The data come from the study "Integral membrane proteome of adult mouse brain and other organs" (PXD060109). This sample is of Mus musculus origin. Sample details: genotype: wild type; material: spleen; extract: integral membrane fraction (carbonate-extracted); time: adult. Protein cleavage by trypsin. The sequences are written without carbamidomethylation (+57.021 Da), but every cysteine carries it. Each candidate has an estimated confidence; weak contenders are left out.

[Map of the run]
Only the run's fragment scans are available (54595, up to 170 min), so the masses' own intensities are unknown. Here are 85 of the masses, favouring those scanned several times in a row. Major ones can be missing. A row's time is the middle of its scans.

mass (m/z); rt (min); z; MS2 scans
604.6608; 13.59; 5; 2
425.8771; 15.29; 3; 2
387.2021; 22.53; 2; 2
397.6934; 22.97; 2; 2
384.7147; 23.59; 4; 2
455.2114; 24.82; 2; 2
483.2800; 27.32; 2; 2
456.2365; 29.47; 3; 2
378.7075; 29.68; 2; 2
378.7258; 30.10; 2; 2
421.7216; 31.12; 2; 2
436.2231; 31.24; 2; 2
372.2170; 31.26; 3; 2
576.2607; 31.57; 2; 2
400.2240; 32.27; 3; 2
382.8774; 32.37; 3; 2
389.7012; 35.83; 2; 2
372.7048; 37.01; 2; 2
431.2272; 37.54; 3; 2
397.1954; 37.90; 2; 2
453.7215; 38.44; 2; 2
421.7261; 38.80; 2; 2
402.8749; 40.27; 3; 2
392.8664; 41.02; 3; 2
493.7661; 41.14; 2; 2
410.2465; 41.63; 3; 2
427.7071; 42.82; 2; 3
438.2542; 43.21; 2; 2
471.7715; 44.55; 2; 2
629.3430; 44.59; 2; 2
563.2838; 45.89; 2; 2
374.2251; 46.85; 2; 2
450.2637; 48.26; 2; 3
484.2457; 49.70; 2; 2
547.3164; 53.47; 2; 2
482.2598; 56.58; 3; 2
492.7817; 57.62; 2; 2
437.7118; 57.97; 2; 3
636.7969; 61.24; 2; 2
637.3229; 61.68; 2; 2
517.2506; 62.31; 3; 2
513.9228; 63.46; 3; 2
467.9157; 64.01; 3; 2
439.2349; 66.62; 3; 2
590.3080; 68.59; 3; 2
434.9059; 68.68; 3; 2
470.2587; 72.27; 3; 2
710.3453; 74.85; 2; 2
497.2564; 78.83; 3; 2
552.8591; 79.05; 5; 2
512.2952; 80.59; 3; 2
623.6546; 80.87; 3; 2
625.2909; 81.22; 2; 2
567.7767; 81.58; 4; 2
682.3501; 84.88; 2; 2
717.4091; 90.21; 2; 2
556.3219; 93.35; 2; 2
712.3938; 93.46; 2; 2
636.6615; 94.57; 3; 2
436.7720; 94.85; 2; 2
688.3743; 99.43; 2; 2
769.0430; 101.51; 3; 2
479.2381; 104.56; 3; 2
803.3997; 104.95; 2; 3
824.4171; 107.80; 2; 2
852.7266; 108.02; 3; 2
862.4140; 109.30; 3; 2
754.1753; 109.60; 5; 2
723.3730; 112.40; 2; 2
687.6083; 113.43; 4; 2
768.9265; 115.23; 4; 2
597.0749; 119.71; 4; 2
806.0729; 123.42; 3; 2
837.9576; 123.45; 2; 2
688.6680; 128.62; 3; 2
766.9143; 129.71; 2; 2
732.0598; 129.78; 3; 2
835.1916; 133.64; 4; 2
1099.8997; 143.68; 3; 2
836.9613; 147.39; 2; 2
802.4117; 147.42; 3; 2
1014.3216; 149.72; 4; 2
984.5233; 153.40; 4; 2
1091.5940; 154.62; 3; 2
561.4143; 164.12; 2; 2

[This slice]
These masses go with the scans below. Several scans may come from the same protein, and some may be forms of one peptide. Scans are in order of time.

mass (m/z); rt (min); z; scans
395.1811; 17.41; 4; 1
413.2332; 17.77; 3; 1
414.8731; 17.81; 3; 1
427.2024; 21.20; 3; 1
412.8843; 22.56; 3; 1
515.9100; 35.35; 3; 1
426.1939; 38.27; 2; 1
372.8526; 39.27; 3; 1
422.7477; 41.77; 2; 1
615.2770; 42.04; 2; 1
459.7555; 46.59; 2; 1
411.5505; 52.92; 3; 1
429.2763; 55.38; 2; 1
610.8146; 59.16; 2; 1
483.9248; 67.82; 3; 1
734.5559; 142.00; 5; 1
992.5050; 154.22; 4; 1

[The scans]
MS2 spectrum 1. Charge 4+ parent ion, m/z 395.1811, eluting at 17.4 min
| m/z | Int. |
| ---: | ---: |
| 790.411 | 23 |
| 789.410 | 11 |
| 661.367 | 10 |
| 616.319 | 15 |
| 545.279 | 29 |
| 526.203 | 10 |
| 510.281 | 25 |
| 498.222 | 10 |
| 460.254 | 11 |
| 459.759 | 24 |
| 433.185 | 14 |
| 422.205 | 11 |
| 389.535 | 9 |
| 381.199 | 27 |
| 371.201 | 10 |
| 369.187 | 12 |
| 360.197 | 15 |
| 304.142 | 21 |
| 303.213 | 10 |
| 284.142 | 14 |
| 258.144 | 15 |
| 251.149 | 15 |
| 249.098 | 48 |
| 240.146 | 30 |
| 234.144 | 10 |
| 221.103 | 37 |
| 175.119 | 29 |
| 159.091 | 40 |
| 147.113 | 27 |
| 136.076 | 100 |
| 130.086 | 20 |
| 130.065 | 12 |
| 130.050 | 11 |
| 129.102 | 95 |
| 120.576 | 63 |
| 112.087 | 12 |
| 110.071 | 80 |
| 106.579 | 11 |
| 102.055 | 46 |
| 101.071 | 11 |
Top hit: RM(ox)EELHSQEM(ox)QK
How sure: 0.90
Protein: Splicing factor, proline- and glutamine-rich (Sfpq, Q8VIJ6)
Annotated peaks: 147.113 (y1), 422.205 (y3), 304.142 (b2), 433.185 (b3), 129.102 (y1-H2O), 130.086 (y1-NH3), 258.144 (y2-NH3), 240.146 (b2-CH4SO), 369.187 (b3-CH4SO), 101.071 (imm. Q), 102.055 (imm. E), 110.071 (imm. H), 112.087 (imm. R-NH3)

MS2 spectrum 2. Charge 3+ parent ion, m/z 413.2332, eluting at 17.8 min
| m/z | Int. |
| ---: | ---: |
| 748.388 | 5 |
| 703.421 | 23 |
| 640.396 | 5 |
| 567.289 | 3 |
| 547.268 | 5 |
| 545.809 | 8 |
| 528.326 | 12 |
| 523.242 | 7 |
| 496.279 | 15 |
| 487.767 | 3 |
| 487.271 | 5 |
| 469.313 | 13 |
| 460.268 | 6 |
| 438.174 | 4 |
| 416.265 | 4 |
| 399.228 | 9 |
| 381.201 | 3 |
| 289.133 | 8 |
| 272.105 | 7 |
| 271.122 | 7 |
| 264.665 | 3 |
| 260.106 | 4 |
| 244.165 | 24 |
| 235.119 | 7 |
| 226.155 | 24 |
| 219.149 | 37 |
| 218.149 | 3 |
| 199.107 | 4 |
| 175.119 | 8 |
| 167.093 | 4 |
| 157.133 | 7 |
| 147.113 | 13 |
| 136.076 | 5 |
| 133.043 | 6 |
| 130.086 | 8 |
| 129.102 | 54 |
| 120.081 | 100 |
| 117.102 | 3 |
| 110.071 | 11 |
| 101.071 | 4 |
Top hit: FVCKPHPKPK
How sure: 0.99
Protein: Antiviral innate immune response receptor RIG-I (Rigi, Q6Q899)
Annotated peaks: 147.113 (y1), 244.165 (y2), 469.313 (y4), 703.421 (y6), 416.265 (y7²⁺), 496.279 (y8²⁺), 545.809 (y9²⁺), 129.102 (y1-H2O), 130.086 (y1-NH3), 226.155 (y2-H2O), 487.767 (y8-NH3²⁺), 219.149 (a2), 235.119 (PH internal), 260.106 (VC internal), 289.133 (CK internal), 460.268 (KPHP internal), 523.242 (CKPH internal), 110.071 (imm. H), 120.081 (imm. F), 133.043 (imm. C(cam))

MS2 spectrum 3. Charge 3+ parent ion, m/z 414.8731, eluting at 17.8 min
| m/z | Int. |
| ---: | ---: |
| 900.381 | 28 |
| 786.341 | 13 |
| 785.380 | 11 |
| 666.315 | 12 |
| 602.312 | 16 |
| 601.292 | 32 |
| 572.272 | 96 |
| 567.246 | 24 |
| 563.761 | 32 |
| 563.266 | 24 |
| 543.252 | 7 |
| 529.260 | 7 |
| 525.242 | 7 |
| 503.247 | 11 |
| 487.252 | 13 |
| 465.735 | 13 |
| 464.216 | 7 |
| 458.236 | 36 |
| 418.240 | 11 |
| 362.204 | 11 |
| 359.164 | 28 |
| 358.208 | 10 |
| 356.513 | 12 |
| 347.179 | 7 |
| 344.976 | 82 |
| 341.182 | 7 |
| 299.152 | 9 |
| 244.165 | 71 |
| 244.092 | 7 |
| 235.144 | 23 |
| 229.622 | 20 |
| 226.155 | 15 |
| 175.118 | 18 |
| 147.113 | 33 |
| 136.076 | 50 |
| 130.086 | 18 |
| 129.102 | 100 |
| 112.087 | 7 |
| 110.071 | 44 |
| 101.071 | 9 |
Top hit: VSRDPSNENPK
How sure: 0.99
Protein: Antiviral innate immune response receptor RIG-I (Rigi, Q6Q899)
Annotated peaks: 147.113 (y1), 244.165 (y2), 358.208 (y3), 487.252 (y4), 601.292 (y5), 785.380 (y7), 572.272 (y10²⁺), 458.236 (b4), 229.622 (b4²⁺), 129.102 (y1-H2O), 130.086 (y1-NH3), 226.155 (y2-H2O), 341.182 (y3-NH3), 563.266 (y10-H2O²⁺), 563.761 (y10-NH3²⁺), 244.092 (NE internal), 112.087 (imm. R-NH3)

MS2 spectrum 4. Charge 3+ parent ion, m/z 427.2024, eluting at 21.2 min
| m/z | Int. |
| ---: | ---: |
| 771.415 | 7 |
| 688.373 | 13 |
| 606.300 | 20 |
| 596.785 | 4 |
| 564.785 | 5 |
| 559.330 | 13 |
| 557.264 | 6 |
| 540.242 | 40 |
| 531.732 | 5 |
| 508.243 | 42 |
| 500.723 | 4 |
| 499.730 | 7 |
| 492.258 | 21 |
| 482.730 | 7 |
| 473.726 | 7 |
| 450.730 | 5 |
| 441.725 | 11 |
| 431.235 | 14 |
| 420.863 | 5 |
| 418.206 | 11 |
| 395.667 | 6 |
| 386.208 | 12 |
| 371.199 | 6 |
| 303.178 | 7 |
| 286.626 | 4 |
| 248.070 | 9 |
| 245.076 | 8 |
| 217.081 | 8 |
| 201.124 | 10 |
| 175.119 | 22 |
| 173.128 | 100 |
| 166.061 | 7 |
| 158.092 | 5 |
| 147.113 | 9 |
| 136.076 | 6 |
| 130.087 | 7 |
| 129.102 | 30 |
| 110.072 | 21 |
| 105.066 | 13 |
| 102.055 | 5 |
Top hit: SLDEM(ox)EKQQR
How sure: 0.99
Protein: Splicing factor, proline- and glutamine-rich (Sfpq, Q8VIJ6)
Annotated peaks: 175.119 (y1), 303.178 (y2), 431.235 (y3), 559.330 (y4), 688.373 (y5), 418.206 (y6²⁺), 482.730 (y7²⁺), 540.242 (y8²⁺), 596.785 (y9²⁺), 201.124 (b2), 158.092 (y1-NH3), 771.415 (y6-CH4SO), 386.208 (y6-CH4SO²⁺), 450.730 (y7-CH4SO²⁺), 473.726 (y7-H2O²⁺), 508.243 (y8-CH4SO²⁺), 531.732 (y8-NH3²⁺), 564.785 (y9-CH4SO²⁺), 173.128 (a2), 217.081 (DE-CO internal), 245.076 (DE internal), 102.055 (imm. E)

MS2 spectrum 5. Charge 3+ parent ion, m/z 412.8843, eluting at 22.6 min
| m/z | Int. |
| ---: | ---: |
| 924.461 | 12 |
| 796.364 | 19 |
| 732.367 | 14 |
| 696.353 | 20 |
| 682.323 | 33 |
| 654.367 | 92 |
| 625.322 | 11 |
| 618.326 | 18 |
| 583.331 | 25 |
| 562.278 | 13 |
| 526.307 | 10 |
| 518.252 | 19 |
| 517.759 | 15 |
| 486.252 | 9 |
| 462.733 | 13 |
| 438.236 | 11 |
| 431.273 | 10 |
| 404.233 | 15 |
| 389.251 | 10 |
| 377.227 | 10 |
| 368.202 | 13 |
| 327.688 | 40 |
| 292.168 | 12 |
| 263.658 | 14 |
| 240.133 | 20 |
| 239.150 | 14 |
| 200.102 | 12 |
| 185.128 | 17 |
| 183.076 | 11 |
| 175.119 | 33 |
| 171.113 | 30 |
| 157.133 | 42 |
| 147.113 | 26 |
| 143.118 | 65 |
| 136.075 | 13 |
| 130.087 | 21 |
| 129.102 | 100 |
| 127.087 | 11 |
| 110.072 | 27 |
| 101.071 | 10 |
Top hit: LAQKNPM(ox)YQK
How sure: 0.99
Protein: Splicing factor, proline- and glutamine-rich (Sfpq, Q8VIJ6)
Annotated peaks: 147.113 (y1), 438.236 (y3), 682.323 (y5), 796.364 (y6), 924.461 (y7), 462.733 (y7²⁺), 562.278 (y9²⁺), 185.128 (b2), 129.102 (y1-H2O), 130.087 (y1-NH3), 618.326 (y5-CH4SO), 732.367 (y6-CH4SO), 518.252 (y8-NH3²⁺), 157.133 (a2), 101.071 (imm. Q), 136.075 (imm. Y)

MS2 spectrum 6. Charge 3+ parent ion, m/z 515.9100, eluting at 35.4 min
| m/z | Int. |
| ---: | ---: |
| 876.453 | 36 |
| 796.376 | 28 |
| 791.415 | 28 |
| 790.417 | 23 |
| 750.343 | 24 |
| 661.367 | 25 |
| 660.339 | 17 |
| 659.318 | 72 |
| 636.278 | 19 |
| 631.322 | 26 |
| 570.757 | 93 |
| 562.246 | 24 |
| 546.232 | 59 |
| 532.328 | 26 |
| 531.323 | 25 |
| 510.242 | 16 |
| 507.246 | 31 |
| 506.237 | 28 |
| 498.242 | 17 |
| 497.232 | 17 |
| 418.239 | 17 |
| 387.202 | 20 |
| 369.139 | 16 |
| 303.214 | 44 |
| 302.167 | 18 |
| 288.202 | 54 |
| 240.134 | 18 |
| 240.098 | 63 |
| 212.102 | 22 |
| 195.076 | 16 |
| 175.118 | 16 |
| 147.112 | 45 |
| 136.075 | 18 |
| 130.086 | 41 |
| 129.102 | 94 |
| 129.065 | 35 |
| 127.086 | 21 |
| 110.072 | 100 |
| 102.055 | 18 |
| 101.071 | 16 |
Top hit: RMEELHSQEMQK
How sure: 0.99
Protein: Splicing factor, proline- and glutamine-rich (Sfpq, Q8VIJ6)
Annotated peaks: 147.112 (y1), 750.343 (y6), 546.232 (b4), 659.318 (b5), 796.376 (b6), 506.237 (b8²⁺), 570.757 (b9²⁺), 636.278 (b10²⁺), 129.102 (y1-H2O), 130.086 (y1-NH3), 497.232 (b8-H2O²⁺), 562.246 (b9-NH3²⁺), 631.322 (a5), 101.071 (imm. Q), 102.055 (imm. E), 110.072 (imm. H)

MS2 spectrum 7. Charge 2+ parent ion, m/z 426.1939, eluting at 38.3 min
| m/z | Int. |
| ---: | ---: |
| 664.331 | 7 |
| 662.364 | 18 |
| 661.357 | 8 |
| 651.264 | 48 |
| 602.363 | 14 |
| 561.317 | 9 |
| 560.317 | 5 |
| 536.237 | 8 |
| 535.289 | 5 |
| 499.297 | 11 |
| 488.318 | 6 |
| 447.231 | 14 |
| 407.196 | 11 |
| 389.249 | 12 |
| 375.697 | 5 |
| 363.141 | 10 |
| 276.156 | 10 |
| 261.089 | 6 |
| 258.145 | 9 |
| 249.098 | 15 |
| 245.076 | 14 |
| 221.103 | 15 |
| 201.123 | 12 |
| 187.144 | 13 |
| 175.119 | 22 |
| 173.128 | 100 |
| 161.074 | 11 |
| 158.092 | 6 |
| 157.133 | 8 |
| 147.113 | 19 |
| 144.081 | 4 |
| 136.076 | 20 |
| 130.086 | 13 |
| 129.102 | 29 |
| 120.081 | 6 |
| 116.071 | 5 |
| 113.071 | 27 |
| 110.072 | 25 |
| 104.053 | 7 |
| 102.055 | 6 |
Top hit: SLDEMEK
How sure: 0.99
Protein: Splicing factor, proline- and glutamine-rich (Sfpq, Q8VIJ6)
Annotated peaks: 147.113 (y1), 276.156 (y2), 407.196 (y3), 536.237 (y4), 651.264 (y5), 201.123 (b2), 129.102 (y1-H2O), 130.086 (y1-NH3), 258.145 (y2-H2O), 173.128 (a2), 102.055 (imm. E), 104.053 (imm. M)

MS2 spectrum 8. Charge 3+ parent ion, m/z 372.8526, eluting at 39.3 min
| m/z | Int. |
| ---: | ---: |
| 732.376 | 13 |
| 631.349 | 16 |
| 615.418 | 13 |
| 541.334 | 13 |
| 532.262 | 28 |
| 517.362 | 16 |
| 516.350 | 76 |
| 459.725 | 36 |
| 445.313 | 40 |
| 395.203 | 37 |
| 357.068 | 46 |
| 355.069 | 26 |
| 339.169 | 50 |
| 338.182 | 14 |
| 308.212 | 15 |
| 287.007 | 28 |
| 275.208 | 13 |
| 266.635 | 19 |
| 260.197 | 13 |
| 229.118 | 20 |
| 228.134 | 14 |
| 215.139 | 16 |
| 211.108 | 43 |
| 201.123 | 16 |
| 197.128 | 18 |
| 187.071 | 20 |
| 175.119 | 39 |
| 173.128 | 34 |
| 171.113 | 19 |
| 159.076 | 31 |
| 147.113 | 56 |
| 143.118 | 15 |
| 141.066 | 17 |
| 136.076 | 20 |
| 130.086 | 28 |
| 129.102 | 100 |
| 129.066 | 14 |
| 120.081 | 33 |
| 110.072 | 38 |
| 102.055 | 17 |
Top hit: TPGESLHGYR
How sure: 0.99
Protein: Transmembrane protein 214 (Tmem214, Q8BM55)
Annotated peaks: 175.119 (y1), 338.182 (y2), 395.203 (y3), 532.262 (y4), 266.635 (y4²⁺), 732.376 (y6), 459.725 (y8²⁺), 339.169 (y9³⁺), 171.113 (a2), 228.134 (a3), 102.055 (imm. E), 110.072 (imm. H), 136.076 (imm. Y)

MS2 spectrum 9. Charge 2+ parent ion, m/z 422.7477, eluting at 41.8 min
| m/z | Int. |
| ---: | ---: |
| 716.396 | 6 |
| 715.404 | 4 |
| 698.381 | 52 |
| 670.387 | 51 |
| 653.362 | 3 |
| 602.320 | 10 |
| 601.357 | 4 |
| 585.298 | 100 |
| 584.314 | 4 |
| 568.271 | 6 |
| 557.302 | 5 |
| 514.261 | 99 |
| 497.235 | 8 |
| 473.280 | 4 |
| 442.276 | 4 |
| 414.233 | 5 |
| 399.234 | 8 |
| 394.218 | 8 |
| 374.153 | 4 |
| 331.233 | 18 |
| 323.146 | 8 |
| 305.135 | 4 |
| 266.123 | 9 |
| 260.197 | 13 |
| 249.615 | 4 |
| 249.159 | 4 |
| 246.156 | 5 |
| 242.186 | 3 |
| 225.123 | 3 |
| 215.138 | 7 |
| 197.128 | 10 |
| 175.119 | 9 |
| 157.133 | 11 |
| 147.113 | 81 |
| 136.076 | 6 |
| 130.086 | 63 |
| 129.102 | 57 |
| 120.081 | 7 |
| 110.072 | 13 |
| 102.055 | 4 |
Top hit: RLEDALK
How sure: 0.99
Protein: Transmembrane protein 214 (Tmem214, Q8BM55)
Annotated peaks: 147.113 (y1), 260.197 (y2), 331.233 (y3), 399.234 (b3), 514.261 (b4), 585.298 (b5), 698.381 (b6), 129.102 (y1-H2O), 130.086 (y1-NH3), 242.186 (y2-H2O), 497.235 (b4-NH3), 568.271 (b5-NH3), 557.302 (a5), 670.387 (a6), 414.233 (precursor-NH3²⁺), 102.055 (imm. E)

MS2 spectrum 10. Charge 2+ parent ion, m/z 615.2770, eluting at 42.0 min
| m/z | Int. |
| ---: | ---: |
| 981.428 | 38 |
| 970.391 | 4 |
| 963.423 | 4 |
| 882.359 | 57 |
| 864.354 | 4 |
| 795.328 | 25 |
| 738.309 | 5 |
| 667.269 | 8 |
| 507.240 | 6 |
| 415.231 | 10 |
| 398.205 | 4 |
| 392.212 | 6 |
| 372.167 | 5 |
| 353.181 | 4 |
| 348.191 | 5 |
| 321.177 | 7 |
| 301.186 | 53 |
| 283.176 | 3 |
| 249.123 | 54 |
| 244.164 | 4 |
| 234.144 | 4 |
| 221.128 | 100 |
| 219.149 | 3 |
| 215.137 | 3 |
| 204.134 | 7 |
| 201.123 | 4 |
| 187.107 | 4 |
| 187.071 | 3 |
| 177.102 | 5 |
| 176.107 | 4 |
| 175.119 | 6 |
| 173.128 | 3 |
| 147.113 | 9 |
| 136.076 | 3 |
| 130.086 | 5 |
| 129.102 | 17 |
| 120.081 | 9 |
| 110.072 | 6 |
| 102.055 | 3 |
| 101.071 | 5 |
Top hit: TFVSGACDASSK
How sure: 0.99
Protein: Guanine nucleotide-binding protein subunit beta-4 (Gnb4, P29387)
Annotated peaks: 147.113 (y1), 234.144 (y2), 321.177 (y3), 392.212 (y4), 507.240 (y5), 667.269 (y6), 738.309 (y7), 795.328 (y8), 882.359 (y9), 981.428 (y10), 249.123 (b2), 348.191 (b3), 129.102 (y1-H2O), 130.086 (y1-NH3), 864.354 (y9-H2O), 963.423 (y10-H2O), 221.128 (a2), 187.071 (DA internal), 187.107 (VS internal), 120.081 (imm. F)

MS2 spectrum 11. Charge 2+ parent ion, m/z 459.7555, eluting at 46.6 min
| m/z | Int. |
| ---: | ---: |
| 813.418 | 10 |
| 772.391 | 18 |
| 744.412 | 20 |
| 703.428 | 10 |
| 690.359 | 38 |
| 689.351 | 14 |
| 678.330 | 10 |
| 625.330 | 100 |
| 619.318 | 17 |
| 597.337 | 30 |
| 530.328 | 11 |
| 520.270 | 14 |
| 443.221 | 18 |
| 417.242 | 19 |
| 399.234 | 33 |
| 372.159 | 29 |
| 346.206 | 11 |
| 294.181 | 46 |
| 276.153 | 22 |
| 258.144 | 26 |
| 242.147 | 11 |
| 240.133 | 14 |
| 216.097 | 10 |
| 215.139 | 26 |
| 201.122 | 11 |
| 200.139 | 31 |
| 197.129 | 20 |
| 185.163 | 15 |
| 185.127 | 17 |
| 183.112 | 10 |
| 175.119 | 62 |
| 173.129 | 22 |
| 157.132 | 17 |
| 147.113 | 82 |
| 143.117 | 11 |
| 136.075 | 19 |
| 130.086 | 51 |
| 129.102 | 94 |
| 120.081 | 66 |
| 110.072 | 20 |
Top hit: no reliable match

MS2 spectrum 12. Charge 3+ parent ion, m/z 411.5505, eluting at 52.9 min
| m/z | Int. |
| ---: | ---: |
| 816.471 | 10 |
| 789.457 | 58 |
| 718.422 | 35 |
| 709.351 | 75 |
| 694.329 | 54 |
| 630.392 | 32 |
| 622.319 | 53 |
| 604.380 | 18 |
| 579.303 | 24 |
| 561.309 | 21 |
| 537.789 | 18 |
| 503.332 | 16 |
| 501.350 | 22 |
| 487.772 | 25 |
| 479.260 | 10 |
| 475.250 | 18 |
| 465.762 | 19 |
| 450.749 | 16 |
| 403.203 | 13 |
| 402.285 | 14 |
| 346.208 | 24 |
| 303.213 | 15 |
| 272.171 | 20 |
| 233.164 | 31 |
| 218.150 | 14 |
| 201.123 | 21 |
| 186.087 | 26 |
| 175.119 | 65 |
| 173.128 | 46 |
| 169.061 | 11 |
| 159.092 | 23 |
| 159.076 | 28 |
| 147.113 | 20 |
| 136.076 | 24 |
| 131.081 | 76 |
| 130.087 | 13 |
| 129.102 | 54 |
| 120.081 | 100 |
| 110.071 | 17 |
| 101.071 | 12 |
Top hit: SAGSGGWEVVKR
How sure: 0.99
Protein: Transmembrane protein 214 (Tmem214, Q8BM55)
Annotated peaks: 175.119 (y1), 303.213 (y2), 402.285 (y3), 501.350 (y4), 630.392 (y5), 816.471 (y6), 465.762 (y8²⁺), 537.789 (y10²⁺), 159.076 (b2), 131.081 (a2), 159.092 (imm. W)
Another precursor seems to contribute: IFGQANTSLKR (3+), giving 503.332 (y4), 604.380 (y5), 718.422 (y6), 789.457 (y7)

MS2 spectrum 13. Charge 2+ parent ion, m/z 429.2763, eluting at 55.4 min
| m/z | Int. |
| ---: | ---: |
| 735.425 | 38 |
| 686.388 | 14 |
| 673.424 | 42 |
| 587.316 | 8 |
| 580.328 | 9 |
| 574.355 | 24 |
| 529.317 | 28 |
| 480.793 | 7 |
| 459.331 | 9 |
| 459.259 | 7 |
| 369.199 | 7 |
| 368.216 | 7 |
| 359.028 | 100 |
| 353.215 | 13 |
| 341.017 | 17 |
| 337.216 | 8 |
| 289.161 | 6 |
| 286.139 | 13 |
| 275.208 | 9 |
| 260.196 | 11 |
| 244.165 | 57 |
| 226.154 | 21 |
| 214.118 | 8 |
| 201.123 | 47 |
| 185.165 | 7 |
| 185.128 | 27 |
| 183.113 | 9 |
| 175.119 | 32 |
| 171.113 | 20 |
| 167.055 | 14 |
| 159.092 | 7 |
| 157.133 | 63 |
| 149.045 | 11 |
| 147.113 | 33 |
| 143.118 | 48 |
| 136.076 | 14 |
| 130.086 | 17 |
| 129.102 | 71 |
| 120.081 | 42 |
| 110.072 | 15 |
Top hit: ALVDALKK
How sure: 0.99
Protein: Antiviral innate immune response receptor RIG-I (Rigi, Q6Q899)
Annotated peaks: 147.113 (y1), 275.208 (y2), 459.331 (y4), 574.355 (y5), 673.424 (y6), 337.216 (y6²⁺), 185.128 (b2), 129.102 (y1-H2O), 130.086 (y1-NH3), 157.133 (a2), 286.139 (VDA internal)

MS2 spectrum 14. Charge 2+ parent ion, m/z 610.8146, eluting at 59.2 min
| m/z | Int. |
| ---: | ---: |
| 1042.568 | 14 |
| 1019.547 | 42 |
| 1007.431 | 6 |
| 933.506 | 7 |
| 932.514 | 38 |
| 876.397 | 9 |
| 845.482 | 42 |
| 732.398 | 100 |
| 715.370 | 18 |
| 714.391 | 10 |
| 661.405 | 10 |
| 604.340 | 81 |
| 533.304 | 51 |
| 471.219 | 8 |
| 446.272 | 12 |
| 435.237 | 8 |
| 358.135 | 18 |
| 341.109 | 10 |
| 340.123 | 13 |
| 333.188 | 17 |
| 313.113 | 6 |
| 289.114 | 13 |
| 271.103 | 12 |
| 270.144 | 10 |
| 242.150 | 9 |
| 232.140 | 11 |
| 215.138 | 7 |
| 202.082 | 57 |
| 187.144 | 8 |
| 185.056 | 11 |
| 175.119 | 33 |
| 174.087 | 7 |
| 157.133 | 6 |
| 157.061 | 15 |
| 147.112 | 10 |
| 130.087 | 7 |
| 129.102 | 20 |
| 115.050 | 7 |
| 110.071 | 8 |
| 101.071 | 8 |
Top hit: SNSSLQASLTGR
How sure: 0.99
Protein: Transmembrane protein 214 (Tmem214, Q8BM55)
Annotated peaks: 175.119 (y1), 232.140 (y2), 333.188 (y3), 446.272 (y4), 533.304 (y5), 604.340 (y6), 732.398 (y7), 845.482 (y8), 932.514 (y9), 1019.547 (y10), 202.082 (b2), 289.114 (b3), 714.391 (y7-H2O), 715.370 (y7-NH3), 185.056 (b2-NH3), 271.103 (b3-H2O), 358.135 (b4-H2O), 471.219 (b5-H2O), 174.087 (a2), 187.144 (LT-CO internal), 215.138 (LT internal), 242.150 (LQ internal), 101.071 (imm. Q)

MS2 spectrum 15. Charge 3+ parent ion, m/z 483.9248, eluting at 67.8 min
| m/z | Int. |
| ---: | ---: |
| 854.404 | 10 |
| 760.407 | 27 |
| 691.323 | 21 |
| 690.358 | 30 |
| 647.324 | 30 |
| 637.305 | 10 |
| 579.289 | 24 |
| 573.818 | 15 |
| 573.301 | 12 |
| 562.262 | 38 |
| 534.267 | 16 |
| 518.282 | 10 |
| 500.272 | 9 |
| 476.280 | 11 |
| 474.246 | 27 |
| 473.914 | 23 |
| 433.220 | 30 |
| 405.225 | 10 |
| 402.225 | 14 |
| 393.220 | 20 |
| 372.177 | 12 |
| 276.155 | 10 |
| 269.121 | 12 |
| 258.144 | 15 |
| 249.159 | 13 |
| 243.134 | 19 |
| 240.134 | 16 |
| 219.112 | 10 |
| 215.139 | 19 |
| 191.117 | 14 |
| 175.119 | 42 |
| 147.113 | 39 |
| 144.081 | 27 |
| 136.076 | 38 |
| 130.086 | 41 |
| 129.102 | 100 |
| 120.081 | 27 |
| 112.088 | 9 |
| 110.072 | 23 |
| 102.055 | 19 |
Top hit: RFEEKLEELEK
How sure: 0.99
Protein: Antiviral innate immune response receptor RIG-I (Rigi, Q6Q899)
Annotated peaks: 147.113 (y1), 276.155 (y2), 518.282 (y4), 647.324 (y5), 760.407 (y6), 433.220 (b3), 562.262 (b4), 690.358 (b5), 402.225 (b6²⁺), 129.102 (y1-H2O), 130.086 (y1-NH3), 258.144 (y2-H2O), 500.272 (y4-H2O), 144.081 (b2-NH3²⁺), 393.220 (b6-H2O²⁺), 405.225 (a3), 534.267 (a4), 215.139 (LE-CO internal), 243.134 (LE internal), 372.177 (LEE internal), 102.055 (imm. E), 112.088 (imm. R-NH3), 120.081 (imm. F)

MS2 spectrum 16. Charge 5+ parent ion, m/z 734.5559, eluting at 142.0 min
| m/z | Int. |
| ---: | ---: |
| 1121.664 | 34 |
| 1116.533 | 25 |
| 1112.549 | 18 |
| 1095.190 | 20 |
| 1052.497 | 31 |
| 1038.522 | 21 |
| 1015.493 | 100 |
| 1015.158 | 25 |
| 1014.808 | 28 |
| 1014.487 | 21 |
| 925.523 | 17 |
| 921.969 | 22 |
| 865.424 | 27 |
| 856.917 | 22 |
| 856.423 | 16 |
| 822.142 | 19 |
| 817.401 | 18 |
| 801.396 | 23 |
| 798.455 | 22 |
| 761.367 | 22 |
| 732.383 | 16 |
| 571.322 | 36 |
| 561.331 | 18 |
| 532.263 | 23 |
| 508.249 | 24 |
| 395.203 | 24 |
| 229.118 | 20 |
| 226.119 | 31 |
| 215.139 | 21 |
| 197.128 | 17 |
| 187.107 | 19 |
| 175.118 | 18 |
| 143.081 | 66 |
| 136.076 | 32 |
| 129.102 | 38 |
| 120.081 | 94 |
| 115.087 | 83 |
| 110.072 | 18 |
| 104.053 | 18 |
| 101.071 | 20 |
Against scan 8, the neutral mass is about 2552.21 Da heavier. Shared peaks include scan 8's y1, y3, y4 and y6.
Top hit: AAGSVELFFDHCLFTMLQELDKTPGESLHGYR
How sure: 0.90
Protein: Transmembrane protein 214 (Tmem214, Q8BM55)
Annotated peaks: 175.118 (y1), 395.203 (y3), 532.263 (y4), 732.383 (y6), 1015.493 (y9), 508.249 (y9²⁺), 1116.533 (y10), 801.396 (y14²⁺), 865.424 (y15²⁺), 921.969 (y16²⁺), 1014.487 (y25³⁺), 1095.190 (y27³⁺), 143.081 (b2), 856.423 (y15-H2O²⁺), 856.917 (y15-NH3²⁺), 115.087 (a2), 187.107 (SV internal), 229.118 (VE internal), 101.071 (imm. Q), 104.053 (imm. M), 110.072 (imm. H), 120.081 (imm. F), 136.076 (imm. Y)

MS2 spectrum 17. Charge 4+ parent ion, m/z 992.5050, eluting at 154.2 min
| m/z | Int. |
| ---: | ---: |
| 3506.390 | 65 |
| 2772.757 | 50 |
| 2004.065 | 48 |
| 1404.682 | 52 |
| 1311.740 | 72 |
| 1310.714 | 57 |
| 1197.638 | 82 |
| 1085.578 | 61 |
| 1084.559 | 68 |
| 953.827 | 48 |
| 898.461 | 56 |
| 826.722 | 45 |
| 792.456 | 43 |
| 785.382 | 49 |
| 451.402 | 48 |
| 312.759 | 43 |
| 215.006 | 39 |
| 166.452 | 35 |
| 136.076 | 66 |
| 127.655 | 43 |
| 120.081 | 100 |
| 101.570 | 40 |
Top hit: ASGDNNILIATSVADEGIDIAECNLVILYEYVGNVIK at M+1
How sure: 0.35
Alternative assignments: ASGDNNILIATSVADEGIDIAECN(deam)LVILYEYVGNVIK (prob. 0.20)
Protein: Antiviral innate immune response receptor RIG-I (Rigi, Q6Q899), if the peptide is right
Annotated peaks (best match): 792.456 (y7), 1084.559 (y9), 1197.638 (y10), 1310.714 (y11), 785.382 (b8), 898.461 (b9), 136.076 (imm. Y)

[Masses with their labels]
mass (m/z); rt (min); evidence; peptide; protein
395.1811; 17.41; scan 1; RM(ox)EELHSQEM(ox)QK; Sfpq
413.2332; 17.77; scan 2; FVCKPHPKPK; Rigi
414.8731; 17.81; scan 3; VSRDPSNENPK; Rigi
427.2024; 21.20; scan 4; SLDEM(ox)EKQQR; Sfpq
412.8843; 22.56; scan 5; LAQKNPM(ox)YQK; Sfpq
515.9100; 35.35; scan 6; RMEELHSQEMQK; Sfpq
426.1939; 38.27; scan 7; SLDEMEK; Sfpq
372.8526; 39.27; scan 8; TPGESLHGYR; Tmem214
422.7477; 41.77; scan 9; RLEDALK; Tmem214
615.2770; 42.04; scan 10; TFVSGACDASSK; Gnb4
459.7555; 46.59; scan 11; no label; -
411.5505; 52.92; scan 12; SAGSGGWEVVKR; Tmem214
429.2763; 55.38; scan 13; ALVDALKK; Rigi
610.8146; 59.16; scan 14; SNSSLQASLTGR; Tmem214
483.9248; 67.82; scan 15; RFEEKLEELEK; Rigi
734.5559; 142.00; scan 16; AAGSVELFFDHCLFTMLQELDKTPGESLHGYR; Tmem214
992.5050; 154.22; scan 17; ASGDNNILIATSVADEGIDIAECNLVILYEYVGNVIK at M+1 (only a guess); Rigi, if the peptide is right

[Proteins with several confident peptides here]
- Scans 1, 4, 5, 6 and 7: 4 peptides of Splicing factor, proline- and glutamine-rich (Sfpq, Q8VIJ6). These scans cover residues 455-464, 488-497 and 540-551 of its 699 residues.
- Scans 2, 3, 13 and 15: 4 peptides of Antiviral innate immune response receptor RIG-I (Rigi, Q6Q899). These scans cover residues 590-611, 639-646 and 843-852 of its 926 residues. Scan 17 may belong here too.
- Scans 8, 9, 12, 14 and 16: 5 peptides of Transmembrane protein 214 (Tmem214, Q8BM55). These scans cover residues 5-16, 110-116, 189-220 and 503-514 of its 687 residues.